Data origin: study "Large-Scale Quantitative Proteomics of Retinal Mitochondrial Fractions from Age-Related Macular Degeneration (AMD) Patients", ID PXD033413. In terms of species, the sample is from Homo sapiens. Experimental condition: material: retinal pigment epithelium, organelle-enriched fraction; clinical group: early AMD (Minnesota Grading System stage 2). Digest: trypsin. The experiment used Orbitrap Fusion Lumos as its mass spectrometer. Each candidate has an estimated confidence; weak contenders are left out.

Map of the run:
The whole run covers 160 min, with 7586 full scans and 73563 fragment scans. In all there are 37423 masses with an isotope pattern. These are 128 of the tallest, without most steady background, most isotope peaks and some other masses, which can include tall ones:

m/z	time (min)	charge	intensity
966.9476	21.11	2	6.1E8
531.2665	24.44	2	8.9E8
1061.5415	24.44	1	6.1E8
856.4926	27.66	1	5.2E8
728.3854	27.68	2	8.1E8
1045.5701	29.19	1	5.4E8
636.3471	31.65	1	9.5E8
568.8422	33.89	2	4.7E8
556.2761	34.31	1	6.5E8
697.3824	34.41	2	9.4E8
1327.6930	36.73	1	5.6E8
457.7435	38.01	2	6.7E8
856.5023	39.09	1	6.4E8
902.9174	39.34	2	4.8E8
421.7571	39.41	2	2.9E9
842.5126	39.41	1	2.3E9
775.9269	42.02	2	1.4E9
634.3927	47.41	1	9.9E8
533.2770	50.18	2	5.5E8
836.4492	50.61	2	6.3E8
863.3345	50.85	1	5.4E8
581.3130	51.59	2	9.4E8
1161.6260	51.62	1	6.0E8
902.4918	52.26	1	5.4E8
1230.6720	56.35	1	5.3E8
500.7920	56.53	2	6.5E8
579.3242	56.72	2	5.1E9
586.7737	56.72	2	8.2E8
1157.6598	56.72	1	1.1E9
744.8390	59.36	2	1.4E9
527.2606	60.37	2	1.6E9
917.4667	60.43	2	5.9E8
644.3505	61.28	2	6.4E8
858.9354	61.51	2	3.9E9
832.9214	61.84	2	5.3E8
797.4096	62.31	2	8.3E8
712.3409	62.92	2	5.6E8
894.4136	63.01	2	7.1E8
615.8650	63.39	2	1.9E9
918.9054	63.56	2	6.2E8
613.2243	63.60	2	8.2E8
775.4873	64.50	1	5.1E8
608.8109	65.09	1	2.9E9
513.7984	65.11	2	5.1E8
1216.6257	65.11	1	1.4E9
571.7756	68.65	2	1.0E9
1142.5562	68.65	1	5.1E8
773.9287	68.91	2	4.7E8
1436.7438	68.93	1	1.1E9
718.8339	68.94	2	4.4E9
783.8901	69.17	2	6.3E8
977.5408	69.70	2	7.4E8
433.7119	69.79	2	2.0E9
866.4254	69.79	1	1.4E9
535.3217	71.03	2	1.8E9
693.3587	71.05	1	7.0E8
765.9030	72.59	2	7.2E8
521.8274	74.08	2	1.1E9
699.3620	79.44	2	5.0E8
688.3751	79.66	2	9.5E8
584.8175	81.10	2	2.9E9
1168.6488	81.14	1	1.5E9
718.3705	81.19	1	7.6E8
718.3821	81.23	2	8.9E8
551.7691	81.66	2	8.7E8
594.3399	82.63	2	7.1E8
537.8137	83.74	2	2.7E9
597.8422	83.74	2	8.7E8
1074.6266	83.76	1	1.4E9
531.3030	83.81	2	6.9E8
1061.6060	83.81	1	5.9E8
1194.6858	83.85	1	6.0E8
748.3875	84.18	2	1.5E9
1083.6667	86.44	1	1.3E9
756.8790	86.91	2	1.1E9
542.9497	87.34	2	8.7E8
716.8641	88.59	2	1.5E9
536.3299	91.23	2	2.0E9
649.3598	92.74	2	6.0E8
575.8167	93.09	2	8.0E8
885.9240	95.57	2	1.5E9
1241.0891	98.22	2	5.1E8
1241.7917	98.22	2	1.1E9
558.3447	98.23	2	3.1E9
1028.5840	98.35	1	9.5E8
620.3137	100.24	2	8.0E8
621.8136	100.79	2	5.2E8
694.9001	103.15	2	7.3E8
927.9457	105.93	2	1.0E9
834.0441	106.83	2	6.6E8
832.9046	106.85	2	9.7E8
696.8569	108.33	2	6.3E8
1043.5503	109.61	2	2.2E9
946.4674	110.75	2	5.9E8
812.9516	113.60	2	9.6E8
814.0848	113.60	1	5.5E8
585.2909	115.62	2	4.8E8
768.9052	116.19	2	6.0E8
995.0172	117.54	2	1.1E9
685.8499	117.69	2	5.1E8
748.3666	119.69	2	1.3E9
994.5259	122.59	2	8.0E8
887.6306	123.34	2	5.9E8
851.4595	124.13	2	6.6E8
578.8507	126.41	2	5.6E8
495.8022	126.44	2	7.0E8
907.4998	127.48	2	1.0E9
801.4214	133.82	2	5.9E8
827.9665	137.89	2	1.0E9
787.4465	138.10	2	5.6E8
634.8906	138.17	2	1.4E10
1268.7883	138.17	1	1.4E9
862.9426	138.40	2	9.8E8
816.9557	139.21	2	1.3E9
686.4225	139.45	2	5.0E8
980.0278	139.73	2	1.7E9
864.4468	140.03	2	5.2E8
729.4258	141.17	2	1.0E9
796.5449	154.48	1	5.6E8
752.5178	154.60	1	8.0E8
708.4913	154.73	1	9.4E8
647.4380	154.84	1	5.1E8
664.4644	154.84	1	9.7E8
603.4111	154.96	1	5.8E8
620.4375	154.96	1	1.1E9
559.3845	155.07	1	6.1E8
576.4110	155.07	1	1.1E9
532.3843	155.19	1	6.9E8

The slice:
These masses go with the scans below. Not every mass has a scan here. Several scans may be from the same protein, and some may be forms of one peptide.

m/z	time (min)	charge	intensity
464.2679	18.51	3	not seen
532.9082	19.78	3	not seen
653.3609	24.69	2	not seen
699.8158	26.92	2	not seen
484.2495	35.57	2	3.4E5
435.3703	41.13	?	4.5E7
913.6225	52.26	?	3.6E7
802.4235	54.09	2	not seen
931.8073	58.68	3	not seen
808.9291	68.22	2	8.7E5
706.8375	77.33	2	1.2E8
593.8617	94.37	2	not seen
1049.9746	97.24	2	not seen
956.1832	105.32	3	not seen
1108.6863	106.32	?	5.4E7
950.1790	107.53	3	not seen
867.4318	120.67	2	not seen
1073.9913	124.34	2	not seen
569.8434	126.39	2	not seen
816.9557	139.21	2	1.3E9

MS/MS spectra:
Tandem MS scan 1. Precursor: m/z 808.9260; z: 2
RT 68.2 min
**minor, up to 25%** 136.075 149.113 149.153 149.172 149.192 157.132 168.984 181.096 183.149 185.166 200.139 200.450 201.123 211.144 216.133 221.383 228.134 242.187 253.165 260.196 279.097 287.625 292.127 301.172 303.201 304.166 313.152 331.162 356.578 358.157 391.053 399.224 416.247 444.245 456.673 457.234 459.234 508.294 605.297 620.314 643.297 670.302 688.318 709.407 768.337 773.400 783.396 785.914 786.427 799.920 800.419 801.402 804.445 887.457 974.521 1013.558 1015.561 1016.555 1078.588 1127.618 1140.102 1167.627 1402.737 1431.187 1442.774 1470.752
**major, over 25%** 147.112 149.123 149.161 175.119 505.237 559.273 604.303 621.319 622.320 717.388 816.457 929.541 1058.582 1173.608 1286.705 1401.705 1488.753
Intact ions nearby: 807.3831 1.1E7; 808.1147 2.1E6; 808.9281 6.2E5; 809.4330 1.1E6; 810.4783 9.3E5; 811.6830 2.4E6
Labelled peaks: 1173.608: y11, 816.457: y8, 1488.753: y14, 1058.582: y10, 505.237: y5, 717.388: y7, 929.541: y9, 1286.705: y12, 604.303: y6, 1401.705: y13, 559.273: b5, 175.119: y1, 331.162: b3, 444.245: b4, 416.247: a4, 800.419: p-NH3^2, 773.400: a7, 801.402: b7, 1470.752: y14-H2O, 313.152: b3-H2O, 1013.558: b9, 688.318: b6, 783.396: b7-H2O, 216.133: b2, 304.166: y2, 670.302: b6-H2O, 799.920: p-H2O^2
Putative IDs:
1. KSDIDEIVLVGGST(+27.99)R [0.55]
2. KSDIDEIVLVGGS(+27.99)TR [0.35]
These differ only in where the modification sits.

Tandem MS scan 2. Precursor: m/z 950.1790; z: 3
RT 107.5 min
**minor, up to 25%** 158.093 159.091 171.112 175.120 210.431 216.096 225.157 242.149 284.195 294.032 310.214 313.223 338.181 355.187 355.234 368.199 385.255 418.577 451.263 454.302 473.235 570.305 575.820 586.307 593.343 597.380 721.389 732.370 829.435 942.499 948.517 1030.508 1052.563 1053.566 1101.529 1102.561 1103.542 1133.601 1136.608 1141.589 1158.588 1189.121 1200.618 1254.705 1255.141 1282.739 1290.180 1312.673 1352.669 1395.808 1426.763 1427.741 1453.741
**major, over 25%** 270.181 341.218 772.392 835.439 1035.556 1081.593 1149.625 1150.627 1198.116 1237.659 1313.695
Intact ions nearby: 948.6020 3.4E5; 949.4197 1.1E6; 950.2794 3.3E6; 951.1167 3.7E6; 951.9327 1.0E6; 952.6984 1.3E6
Labelled peaks: 1198.116: y22^2, 341.218: b4, 835.439: y7, 1237.659: y11, 1035.556: y9, 270.181: b3, 355.234: int. AVAI, 948.517: y8, 1136.608: y10, 171.112: b2, 242.149: int. AVA, 1395.808: b14, 942.499: b19-NH3^2, 1453.741: y13, 1290.180: y24^2, 1352.669: y12, 1189.121: y22-H2O^2, 284.195: int. VAI, 175.120: y1, 593.343: y5, 1282.739: b13, 721.389: y6, 454.302: b5, 338.181: y2, 313.223: a4, 451.263: y3, 158.093: y1-NH3
Putative IDs:
1. VAVAIPNRPPD(-18.01)AVLTDTTSLNQAALYR [0.75]

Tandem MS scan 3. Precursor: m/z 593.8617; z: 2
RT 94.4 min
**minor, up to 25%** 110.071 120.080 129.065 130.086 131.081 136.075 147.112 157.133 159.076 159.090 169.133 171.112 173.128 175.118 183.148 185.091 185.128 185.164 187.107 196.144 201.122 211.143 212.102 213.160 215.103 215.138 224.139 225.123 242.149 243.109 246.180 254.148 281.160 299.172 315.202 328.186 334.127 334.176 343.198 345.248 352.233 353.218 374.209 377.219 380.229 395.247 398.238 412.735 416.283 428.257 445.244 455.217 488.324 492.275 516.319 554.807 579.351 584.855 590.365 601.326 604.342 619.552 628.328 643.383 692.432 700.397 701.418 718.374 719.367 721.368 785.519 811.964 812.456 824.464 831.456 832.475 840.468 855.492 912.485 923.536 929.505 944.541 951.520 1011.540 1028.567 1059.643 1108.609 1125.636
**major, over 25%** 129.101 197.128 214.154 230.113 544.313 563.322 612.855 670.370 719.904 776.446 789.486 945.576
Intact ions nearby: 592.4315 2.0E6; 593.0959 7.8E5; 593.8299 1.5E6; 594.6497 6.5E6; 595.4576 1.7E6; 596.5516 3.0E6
Labelled peaks: 789.486: y7, 945.576: y9, 129.101: y1-H2O, 214.154: a2, 544.313: int. PLYAV, 445.244: int. PLYA, 584.855: p-H2O^2, 147.112: y1, 242.149: b2, 380.229: b4-H2O, 136.075: Y immonium, 579.351: y5, 299.172: b3, 643.383: int. PLYAVV, 395.247: y7^2, 824.464: b8-H2O, 374.209: int. PLY, 225.123: b2-NH3, 923.536: b9-H2O, 224.139: b2-H2O, 130.086: y1-NH3, 246.180: y2, 281.160: b3-H2O, 345.248: y3, 254.148: int. GVP, 334.176: int. YAV, 416.283: y4, 692.432: y6, 590.365: b6-H2O, 398.238: b4
Putative IDs:
1. QLGVPLYAVVK [0.99]

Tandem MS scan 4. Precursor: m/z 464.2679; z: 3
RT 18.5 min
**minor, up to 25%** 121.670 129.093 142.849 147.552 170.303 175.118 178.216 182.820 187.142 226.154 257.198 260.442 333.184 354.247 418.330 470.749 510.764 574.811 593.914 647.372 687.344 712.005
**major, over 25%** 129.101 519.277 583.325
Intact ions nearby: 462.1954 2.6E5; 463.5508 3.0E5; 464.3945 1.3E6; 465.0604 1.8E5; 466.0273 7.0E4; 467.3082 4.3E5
Labelled peaks: 519.277: y9^2, 583.325: y10^2, 647.372: y11^2, 226.154: b2, 510.764: y9-NH3^2, 470.749: y8^2, 574.811: y10-NH3^2, 257.198: int. KK, 687.344: y6, 175.118: y1, 354.247: b3, 333.184: y3
Putative IDs:
1. PKKPPRPQEGTR [0.99]

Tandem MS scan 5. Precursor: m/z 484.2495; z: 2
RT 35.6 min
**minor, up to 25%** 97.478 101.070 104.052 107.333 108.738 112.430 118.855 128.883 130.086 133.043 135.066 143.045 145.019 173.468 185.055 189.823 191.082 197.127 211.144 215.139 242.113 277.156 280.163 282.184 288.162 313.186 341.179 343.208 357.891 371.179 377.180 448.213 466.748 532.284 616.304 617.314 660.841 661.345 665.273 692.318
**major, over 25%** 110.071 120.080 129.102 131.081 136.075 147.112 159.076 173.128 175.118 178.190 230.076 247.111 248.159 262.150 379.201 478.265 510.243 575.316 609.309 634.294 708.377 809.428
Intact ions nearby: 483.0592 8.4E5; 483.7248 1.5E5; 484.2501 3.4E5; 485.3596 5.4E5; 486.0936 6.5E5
Labelled peaks: 131.081: a2, 609.309: y5, 129.102: y1-H2O, 809.428: y7, 708.377: y6, 159.076: b2, 147.112: y1, 379.201: y3, 248.159: y2, 510.243: y4, 247.111: y4-NH3^2, 130.086: y1-NH3, 242.113: b3-H2O, 341.179: b4-H2O, 104.052: M immonium
Putative IDs:
1. SATVVMMTK [0.99]

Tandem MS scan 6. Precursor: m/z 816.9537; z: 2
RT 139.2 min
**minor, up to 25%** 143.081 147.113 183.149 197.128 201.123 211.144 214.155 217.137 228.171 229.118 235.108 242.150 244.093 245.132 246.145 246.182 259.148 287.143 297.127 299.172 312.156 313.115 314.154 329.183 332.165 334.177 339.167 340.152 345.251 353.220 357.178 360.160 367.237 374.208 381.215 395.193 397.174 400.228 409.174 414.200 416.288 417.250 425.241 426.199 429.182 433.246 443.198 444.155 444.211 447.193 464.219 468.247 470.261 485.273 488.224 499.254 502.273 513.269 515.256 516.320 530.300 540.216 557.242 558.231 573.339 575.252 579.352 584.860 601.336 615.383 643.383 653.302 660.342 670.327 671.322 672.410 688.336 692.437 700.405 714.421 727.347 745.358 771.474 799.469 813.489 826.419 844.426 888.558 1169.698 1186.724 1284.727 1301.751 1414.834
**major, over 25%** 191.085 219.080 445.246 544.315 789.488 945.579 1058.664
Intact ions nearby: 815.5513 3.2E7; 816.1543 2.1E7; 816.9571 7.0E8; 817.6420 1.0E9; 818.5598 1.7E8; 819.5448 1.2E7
Against scan 3, the neutral mass is about 446.18 Da heavier. Shared peaks include scan 3's y1, y2, y3, y4, y5, y6, y7 and y9. Moved by the same mass: that scan's b2 to 688.336 (b6 here), b3 to 745.358 (b7 here), b4 to 844.426 (b8 here).
Labelled peaks: 789.488: y7, 945.579: y9, 191.085: a2, 219.080: b2, 544.315: int. PLYAV, 1058.664: y10, 445.246: int. PLYA, 357.178: int. LDQ, 643.383: int. PLYAVV, 416.288: y4, 244.093: int. DQ, 374.208: int. PLY, 888.558: y8, 1301.751: y12, 447.193: b4, 579.352: y5, 332.165: b3, 345.251: y3, 246.182: y2, 1169.698: y11-NH3, 229.118: int. LD, 575.252: b5, 688.336: b6, 1186.724: y11, 557.242: b5-H2O, 211.144: int. PL, 670.327: b6-H2O, 147.113: y1, 314.154: b3-H2O, 360.160: int. MLD, 414.200: int. DQLG, 183.149: int. PL-CO, 334.177: int. YAV, 727.347: b7-H2O, 242.150: int. QL, 429.182: b4-H2O, 844.426: b8, 228.171: y2-H2O, 745.358: b7, 214.155: int. QL-CO, 826.419: b8-H2O, 1414.834: y13, 470.261: int. LDQL, 201.123: int. LD-CO, 660.342: a6, 245.132: int. ML, 217.137: int. ML-CO, 692.437: y6, 433.246: int. YAVV, 299.172: int. QLG, 367.237: int. LGVP, 1284.727: y12-NH3, 197.128: int. VP, 235.108: int. YA
Putative IDs:
1. SMLDQLGVPLYAVVK [0.99]

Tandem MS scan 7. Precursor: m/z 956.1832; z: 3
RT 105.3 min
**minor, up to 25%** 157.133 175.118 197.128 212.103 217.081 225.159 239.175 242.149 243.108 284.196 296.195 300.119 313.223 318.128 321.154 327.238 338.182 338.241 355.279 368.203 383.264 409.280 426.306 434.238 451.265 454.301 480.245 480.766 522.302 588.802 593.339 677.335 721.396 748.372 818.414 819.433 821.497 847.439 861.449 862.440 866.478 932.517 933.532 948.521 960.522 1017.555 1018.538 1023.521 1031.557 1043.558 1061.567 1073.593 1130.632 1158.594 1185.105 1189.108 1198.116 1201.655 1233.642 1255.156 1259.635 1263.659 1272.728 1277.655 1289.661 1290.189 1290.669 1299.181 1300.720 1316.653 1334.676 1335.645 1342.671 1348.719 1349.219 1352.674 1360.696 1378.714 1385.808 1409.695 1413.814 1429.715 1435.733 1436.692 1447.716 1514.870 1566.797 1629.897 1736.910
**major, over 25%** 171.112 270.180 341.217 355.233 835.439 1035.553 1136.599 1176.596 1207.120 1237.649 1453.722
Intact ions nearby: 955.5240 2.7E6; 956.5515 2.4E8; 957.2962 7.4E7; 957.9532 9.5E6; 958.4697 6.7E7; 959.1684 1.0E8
Labelled peaks: 1207.120: y22^2, 341.217: b4, 270.180: b3, 1035.553: y9, 835.439: y7, 355.233: int. AVAI, 171.112: b2, 1237.649: y11, 1136.599: y10, 1453.722: y13, 1352.674: y12, 948.521: y8, 242.149: int. AVA, 677.335: int. PNRPPD, 1299.181: y24^2, 1300.720: b13, 454.301: b5, 284.196: int. VAI, 593.339: y5, 175.118: y1, 451.265: y3, 522.302: y4, 1198.116: y22-H2O^2, 338.182: y2, 313.223: a4, 721.396: y6, 1566.797: y14, 426.306: a5, 368.203: int. PNR, 1263.659: y23^2, 1413.814: b14, 1130.632: b11, 1736.910: y16, 1201.655: b12, 1290.669: y24-NH3^2, 1349.219: y25^2 iso1, 1158.594: y21^2, 1629.897: b16, 1272.728: a13, 821.497: b8, 1348.719: y25^2, 217.081: int. TD, 818.414: y7-NH3, 1514.870: b15, 1023.521: y19^2, 243.108: int. NQ, 321.154: y2-NH3, 1335.645: y12-NH3, 1255.156: y23-NH3^2, 1436.692: y13-NH3, 318.128: int. TDT, 300.119: int. TDT-H2O, 434.238: y3-NH3, 480.245: int. PPDAV, 212.103: int. PN
Putative IDs:
1. VAVAIPNRPPDAVLTDTTSLNQAALYR [0.99]

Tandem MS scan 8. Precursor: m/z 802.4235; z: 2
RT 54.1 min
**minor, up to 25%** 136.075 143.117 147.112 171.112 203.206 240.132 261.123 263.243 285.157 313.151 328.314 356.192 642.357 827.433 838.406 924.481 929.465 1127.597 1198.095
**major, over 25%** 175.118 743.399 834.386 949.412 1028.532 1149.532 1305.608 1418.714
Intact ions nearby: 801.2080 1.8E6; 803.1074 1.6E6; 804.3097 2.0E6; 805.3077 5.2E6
Labelled peaks: 1028.532: y9, 175.118: y1, 1418.714: y13, 743.399: y6, 929.465: y8, 1127.597: y10, 642.357: y5
Putative IDs:
1. GKGFSVVADTPELQR [0.99]

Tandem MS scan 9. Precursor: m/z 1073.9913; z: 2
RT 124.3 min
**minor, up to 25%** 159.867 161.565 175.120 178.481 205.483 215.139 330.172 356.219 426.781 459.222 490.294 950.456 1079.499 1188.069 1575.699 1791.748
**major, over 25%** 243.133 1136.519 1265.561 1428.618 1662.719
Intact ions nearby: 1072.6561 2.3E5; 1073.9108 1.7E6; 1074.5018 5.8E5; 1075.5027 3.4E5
Labelled peaks: 1136.519: y10, 1428.618: y12, 243.133: b2, 1265.561: y11, 1662.719: y14, 1575.699: y13, 215.139: a2, 1791.748: y15, 950.456: y8, 356.219: b3, 1079.499: y9, 490.294: y4, 175.120: y1
Putative IDs:
1. IEIESFYEGED(-18.01)FSETLTR [0.60]
2. IEIESFYEGEDFS(-18.01)ETLTR [0.15]
3. IEIESFYEGEDFSE(-18.01)TLTR [0.05]
These differ only in where the modification sits.

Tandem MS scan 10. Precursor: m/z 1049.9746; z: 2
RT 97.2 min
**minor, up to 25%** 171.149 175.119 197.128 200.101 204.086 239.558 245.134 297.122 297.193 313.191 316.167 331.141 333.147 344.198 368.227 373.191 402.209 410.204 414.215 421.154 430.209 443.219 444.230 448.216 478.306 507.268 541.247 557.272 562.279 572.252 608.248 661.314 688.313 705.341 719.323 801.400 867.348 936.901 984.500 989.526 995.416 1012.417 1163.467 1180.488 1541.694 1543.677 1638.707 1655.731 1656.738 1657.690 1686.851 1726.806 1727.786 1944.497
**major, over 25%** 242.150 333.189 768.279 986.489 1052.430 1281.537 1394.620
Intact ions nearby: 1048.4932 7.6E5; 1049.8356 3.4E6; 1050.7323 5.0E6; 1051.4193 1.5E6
Labelled peaks: 333.189: y3, 1281.537: y11, 1052.430: y9, 1394.620: y12, 768.279: y6, 242.150: b3, 1656.738: y14 iso1, 1541.694: y13, 1180.488: y10, 448.216: y4, 1655.731: y14, 541.247: b6-NH3, 1163.467: y10-NH3, 867.348: y7, 175.119: y1, 995.416: y8, 688.313: b7-NH3, 444.230: b5, 373.191: b4, 608.248: y5, 1638.707: y14-NH3, 801.400: b8-NH3, 705.341: b7, 430.209: y4-H2O, 245.134: int. LM
Putative IDs:
1. GALMANFLTQGQVC(+57.02)C(+57.02)N(+0.98)GTR [0.99]

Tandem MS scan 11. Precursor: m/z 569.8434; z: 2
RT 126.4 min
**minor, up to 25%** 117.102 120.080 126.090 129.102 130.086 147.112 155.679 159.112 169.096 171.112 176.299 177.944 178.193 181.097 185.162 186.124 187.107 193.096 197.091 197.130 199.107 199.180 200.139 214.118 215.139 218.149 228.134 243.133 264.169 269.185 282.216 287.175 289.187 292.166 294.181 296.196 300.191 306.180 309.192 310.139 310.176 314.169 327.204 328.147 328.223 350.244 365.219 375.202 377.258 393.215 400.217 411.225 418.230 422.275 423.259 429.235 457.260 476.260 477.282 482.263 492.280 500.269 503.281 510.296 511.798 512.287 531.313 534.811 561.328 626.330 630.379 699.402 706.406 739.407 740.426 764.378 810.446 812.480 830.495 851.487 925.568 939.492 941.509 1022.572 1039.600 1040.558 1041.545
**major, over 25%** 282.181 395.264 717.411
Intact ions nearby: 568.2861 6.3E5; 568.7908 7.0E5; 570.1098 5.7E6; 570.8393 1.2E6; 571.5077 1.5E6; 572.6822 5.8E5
Labelled peaks: no ion series assigned
Putative IDs: no confident match

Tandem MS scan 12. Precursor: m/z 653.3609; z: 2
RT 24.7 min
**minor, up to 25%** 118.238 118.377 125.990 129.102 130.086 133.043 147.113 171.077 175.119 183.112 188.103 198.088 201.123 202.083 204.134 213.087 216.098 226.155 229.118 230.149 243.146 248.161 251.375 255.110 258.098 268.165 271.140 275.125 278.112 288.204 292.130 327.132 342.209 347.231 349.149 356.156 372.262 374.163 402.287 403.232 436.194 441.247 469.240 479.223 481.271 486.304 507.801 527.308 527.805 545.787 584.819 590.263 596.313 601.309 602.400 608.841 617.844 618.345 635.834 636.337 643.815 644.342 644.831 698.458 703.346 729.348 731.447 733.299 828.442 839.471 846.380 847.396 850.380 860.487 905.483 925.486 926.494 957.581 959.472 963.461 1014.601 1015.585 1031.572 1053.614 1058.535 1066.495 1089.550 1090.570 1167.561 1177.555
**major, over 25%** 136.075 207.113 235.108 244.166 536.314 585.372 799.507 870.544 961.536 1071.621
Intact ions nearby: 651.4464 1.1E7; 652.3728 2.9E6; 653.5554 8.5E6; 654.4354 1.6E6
Labelled peaks: 207.113: a2, 1071.621: y11, 136.075: Y immonium, 799.507: y7, 244.166: y2, 585.372: y5, 870.544: y8, 235.108: b2, 536.314: y11^2, 216.098: int. GSA, 698.458: y6, 129.102: y1-H2O, 1014.601: y10, 957.581: y9, 618.345: y12^2 iso1, 617.844: y12^2, 486.304: y4, 147.113: y1, 372.262: y3, 292.130: b3, 1053.614: y11-H2O, 243.146: int. NK, 226.155: y2-H2O, 703.346: b8-H2O, 527.805: y11-NH3^2, 507.801: y10^2, 198.088: int. GSA-H2O, 527.308: y11-H2O^2, 608.841: y12-H2O^2, 202.083: int. GGS, 130.086: y1-NH3, 349.149: b4, 278.112: int. YGG, 590.263: b7-H2O
Putative IDs:
1. AYGGSATIVNKPK [0.99]

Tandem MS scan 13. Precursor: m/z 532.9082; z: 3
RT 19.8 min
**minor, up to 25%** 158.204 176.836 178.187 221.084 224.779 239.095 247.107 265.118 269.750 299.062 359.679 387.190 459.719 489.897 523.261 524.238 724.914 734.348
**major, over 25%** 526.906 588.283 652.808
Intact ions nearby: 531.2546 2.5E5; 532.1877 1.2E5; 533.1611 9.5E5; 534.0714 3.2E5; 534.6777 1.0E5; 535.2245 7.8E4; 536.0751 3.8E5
Labelled peaks: 526.906: p-H2O^3, 652.808: y10^2, 588.283: y9^2, 524.238: y8^2, 265.118: a2, 734.348: y11^2, 489.897: y11^3, 459.719: y7^2, 359.679: y5^2, 387.190: int. EKE
Putative IDs:
1. EYEKEAEREEER [0.99]

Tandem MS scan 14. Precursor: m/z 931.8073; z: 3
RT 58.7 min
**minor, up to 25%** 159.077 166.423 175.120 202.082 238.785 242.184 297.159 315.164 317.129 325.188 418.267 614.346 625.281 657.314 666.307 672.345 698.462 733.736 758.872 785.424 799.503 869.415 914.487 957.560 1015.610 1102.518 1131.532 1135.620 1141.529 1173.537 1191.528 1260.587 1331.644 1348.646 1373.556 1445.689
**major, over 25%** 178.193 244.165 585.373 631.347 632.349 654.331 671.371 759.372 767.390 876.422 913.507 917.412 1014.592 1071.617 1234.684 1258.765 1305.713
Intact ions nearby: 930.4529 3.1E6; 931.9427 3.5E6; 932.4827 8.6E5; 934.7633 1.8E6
Labelled peaks: 1071.617: y11, 1234.684: y12, 1305.713: y13, 876.422: b7, 244.165: y2, 585.373: y5, 1014.592: y10, 799.503: y7, 657.314: b12-H2O^2, 202.082: b2, 1260.587: b11, 1102.518: b9, 315.164: b3, 1173.537: b10, 957.560: y9, 698.462: y6, 666.307: b12^2, 297.159: b3-H2O, 159.077: int. AS
Putative IDs:
1. NSLEEFRPEASARAYGGSATIVNKPK isolated at M+1 [0.90]

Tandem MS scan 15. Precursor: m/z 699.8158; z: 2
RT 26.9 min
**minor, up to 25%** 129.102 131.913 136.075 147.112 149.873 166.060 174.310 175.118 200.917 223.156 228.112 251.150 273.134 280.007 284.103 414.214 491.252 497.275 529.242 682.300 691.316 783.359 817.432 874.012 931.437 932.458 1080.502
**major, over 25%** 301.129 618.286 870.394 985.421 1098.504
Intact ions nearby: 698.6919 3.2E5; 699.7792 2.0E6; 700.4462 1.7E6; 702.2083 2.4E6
Labelled peaks: 1098.504: y9, 301.129: b2, 985.421: y8, 870.394: y7, 618.286: y10^2, 273.134: a2, 414.214: b3, 251.150: int. HL, 175.118: y1, 136.075: Y immonium, 783.359: y6, 491.252: y4, 1080.502: y9-H2O, 223.156: int. HL-CO, 529.242: b4
Putative IDs:
1. YHLDSYEQSTR [0.99]

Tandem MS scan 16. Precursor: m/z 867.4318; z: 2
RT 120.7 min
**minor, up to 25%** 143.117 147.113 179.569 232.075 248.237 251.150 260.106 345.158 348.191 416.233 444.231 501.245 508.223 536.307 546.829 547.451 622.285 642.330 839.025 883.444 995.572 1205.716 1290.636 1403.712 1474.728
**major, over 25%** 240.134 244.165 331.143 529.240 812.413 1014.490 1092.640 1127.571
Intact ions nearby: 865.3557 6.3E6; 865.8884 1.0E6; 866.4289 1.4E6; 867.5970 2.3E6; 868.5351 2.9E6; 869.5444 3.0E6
Labelled peaks: 331.143: b3, 1014.490: y10, 1127.571: y11, 244.165: y2, 812.413: y8, 883.444: y9, 260.106: b2, 1290.636: y12, 345.158: int. C(+57.02)AL, 508.223: int. C(+57.02)ALY, 1403.712: y13, 416.233: a4, 444.231: b4, 147.113: y1, 232.075: int. C(+57.02)A, 348.191: int. ALY
Putative IDs:
1. VC(+57.02)ALYIMAGTVD(-18.01)DVPK [0.35]
2. VC(+57.02)ALYIMAGTVDD(-18.01)VPK [0.35]
3. VC(+57.02)ALYIMAGT(-18.01)VDDVPK [0.15]
These differ only in where the modification sits.

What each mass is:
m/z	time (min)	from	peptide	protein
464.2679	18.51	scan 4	PKKPPRPQEGTR	TEX2
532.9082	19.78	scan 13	EYEKEAEREEER	RBM25
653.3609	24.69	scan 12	AYGGSATIVNKPK	TMCC3
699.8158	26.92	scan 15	YHLDSYEQSTR	ABCC9
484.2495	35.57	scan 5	SATVVMMTK	PTPRD
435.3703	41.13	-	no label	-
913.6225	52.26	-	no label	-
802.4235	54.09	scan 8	GKGFSVVADTPELQR	LASP1
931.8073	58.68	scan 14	NSLEEFRPEASARAYGGSATIVNKPK isolated at M+1	TMCC3
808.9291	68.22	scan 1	KSDIDEIVLVGGST(+27.99)R (site uncertain)	HSPA5
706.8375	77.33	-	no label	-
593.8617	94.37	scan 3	QLGVPLYAVVK	PRXL2A
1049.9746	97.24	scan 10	GALMANFLTQGQVC(+57.02)C(+57.02)N(+0.98)GTR	ALDH9A1
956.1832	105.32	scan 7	VAVAIPNRPPDAVLTDTTSLNQAALYR	HSD17B4
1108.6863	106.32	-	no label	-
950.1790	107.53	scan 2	VAVAIPNRPPD(-18.01)AVLTDTTSLNQAALYR (uncertain)	HSD17B4, if the peptide is right
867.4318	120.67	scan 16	VC(+57.02)ALYIMAGTVD(-18.01)DVPK (site uncertain)	MLEC
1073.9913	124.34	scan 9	IEIESFYEGED(-18.01)FSETLTR (uncertain)	HSPA5, if the peptide is right
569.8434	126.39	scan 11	no label	-
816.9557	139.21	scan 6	SMLDQLGVPLYAVVK	PRXL2A

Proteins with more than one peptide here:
- Scans 3 and 6: 2 peptides of Peroxiredoxin-like 2A (PRXL2A, Q9BRX8). These scans cover residues 100-114 of its 229 residues.
- Scans 12 and 14: 2 peptides of Transmembrane and coiled-coil domain protein 3 (TMCC3, Q9ULS5). These scans cover residues 225-250 of its 477 residues.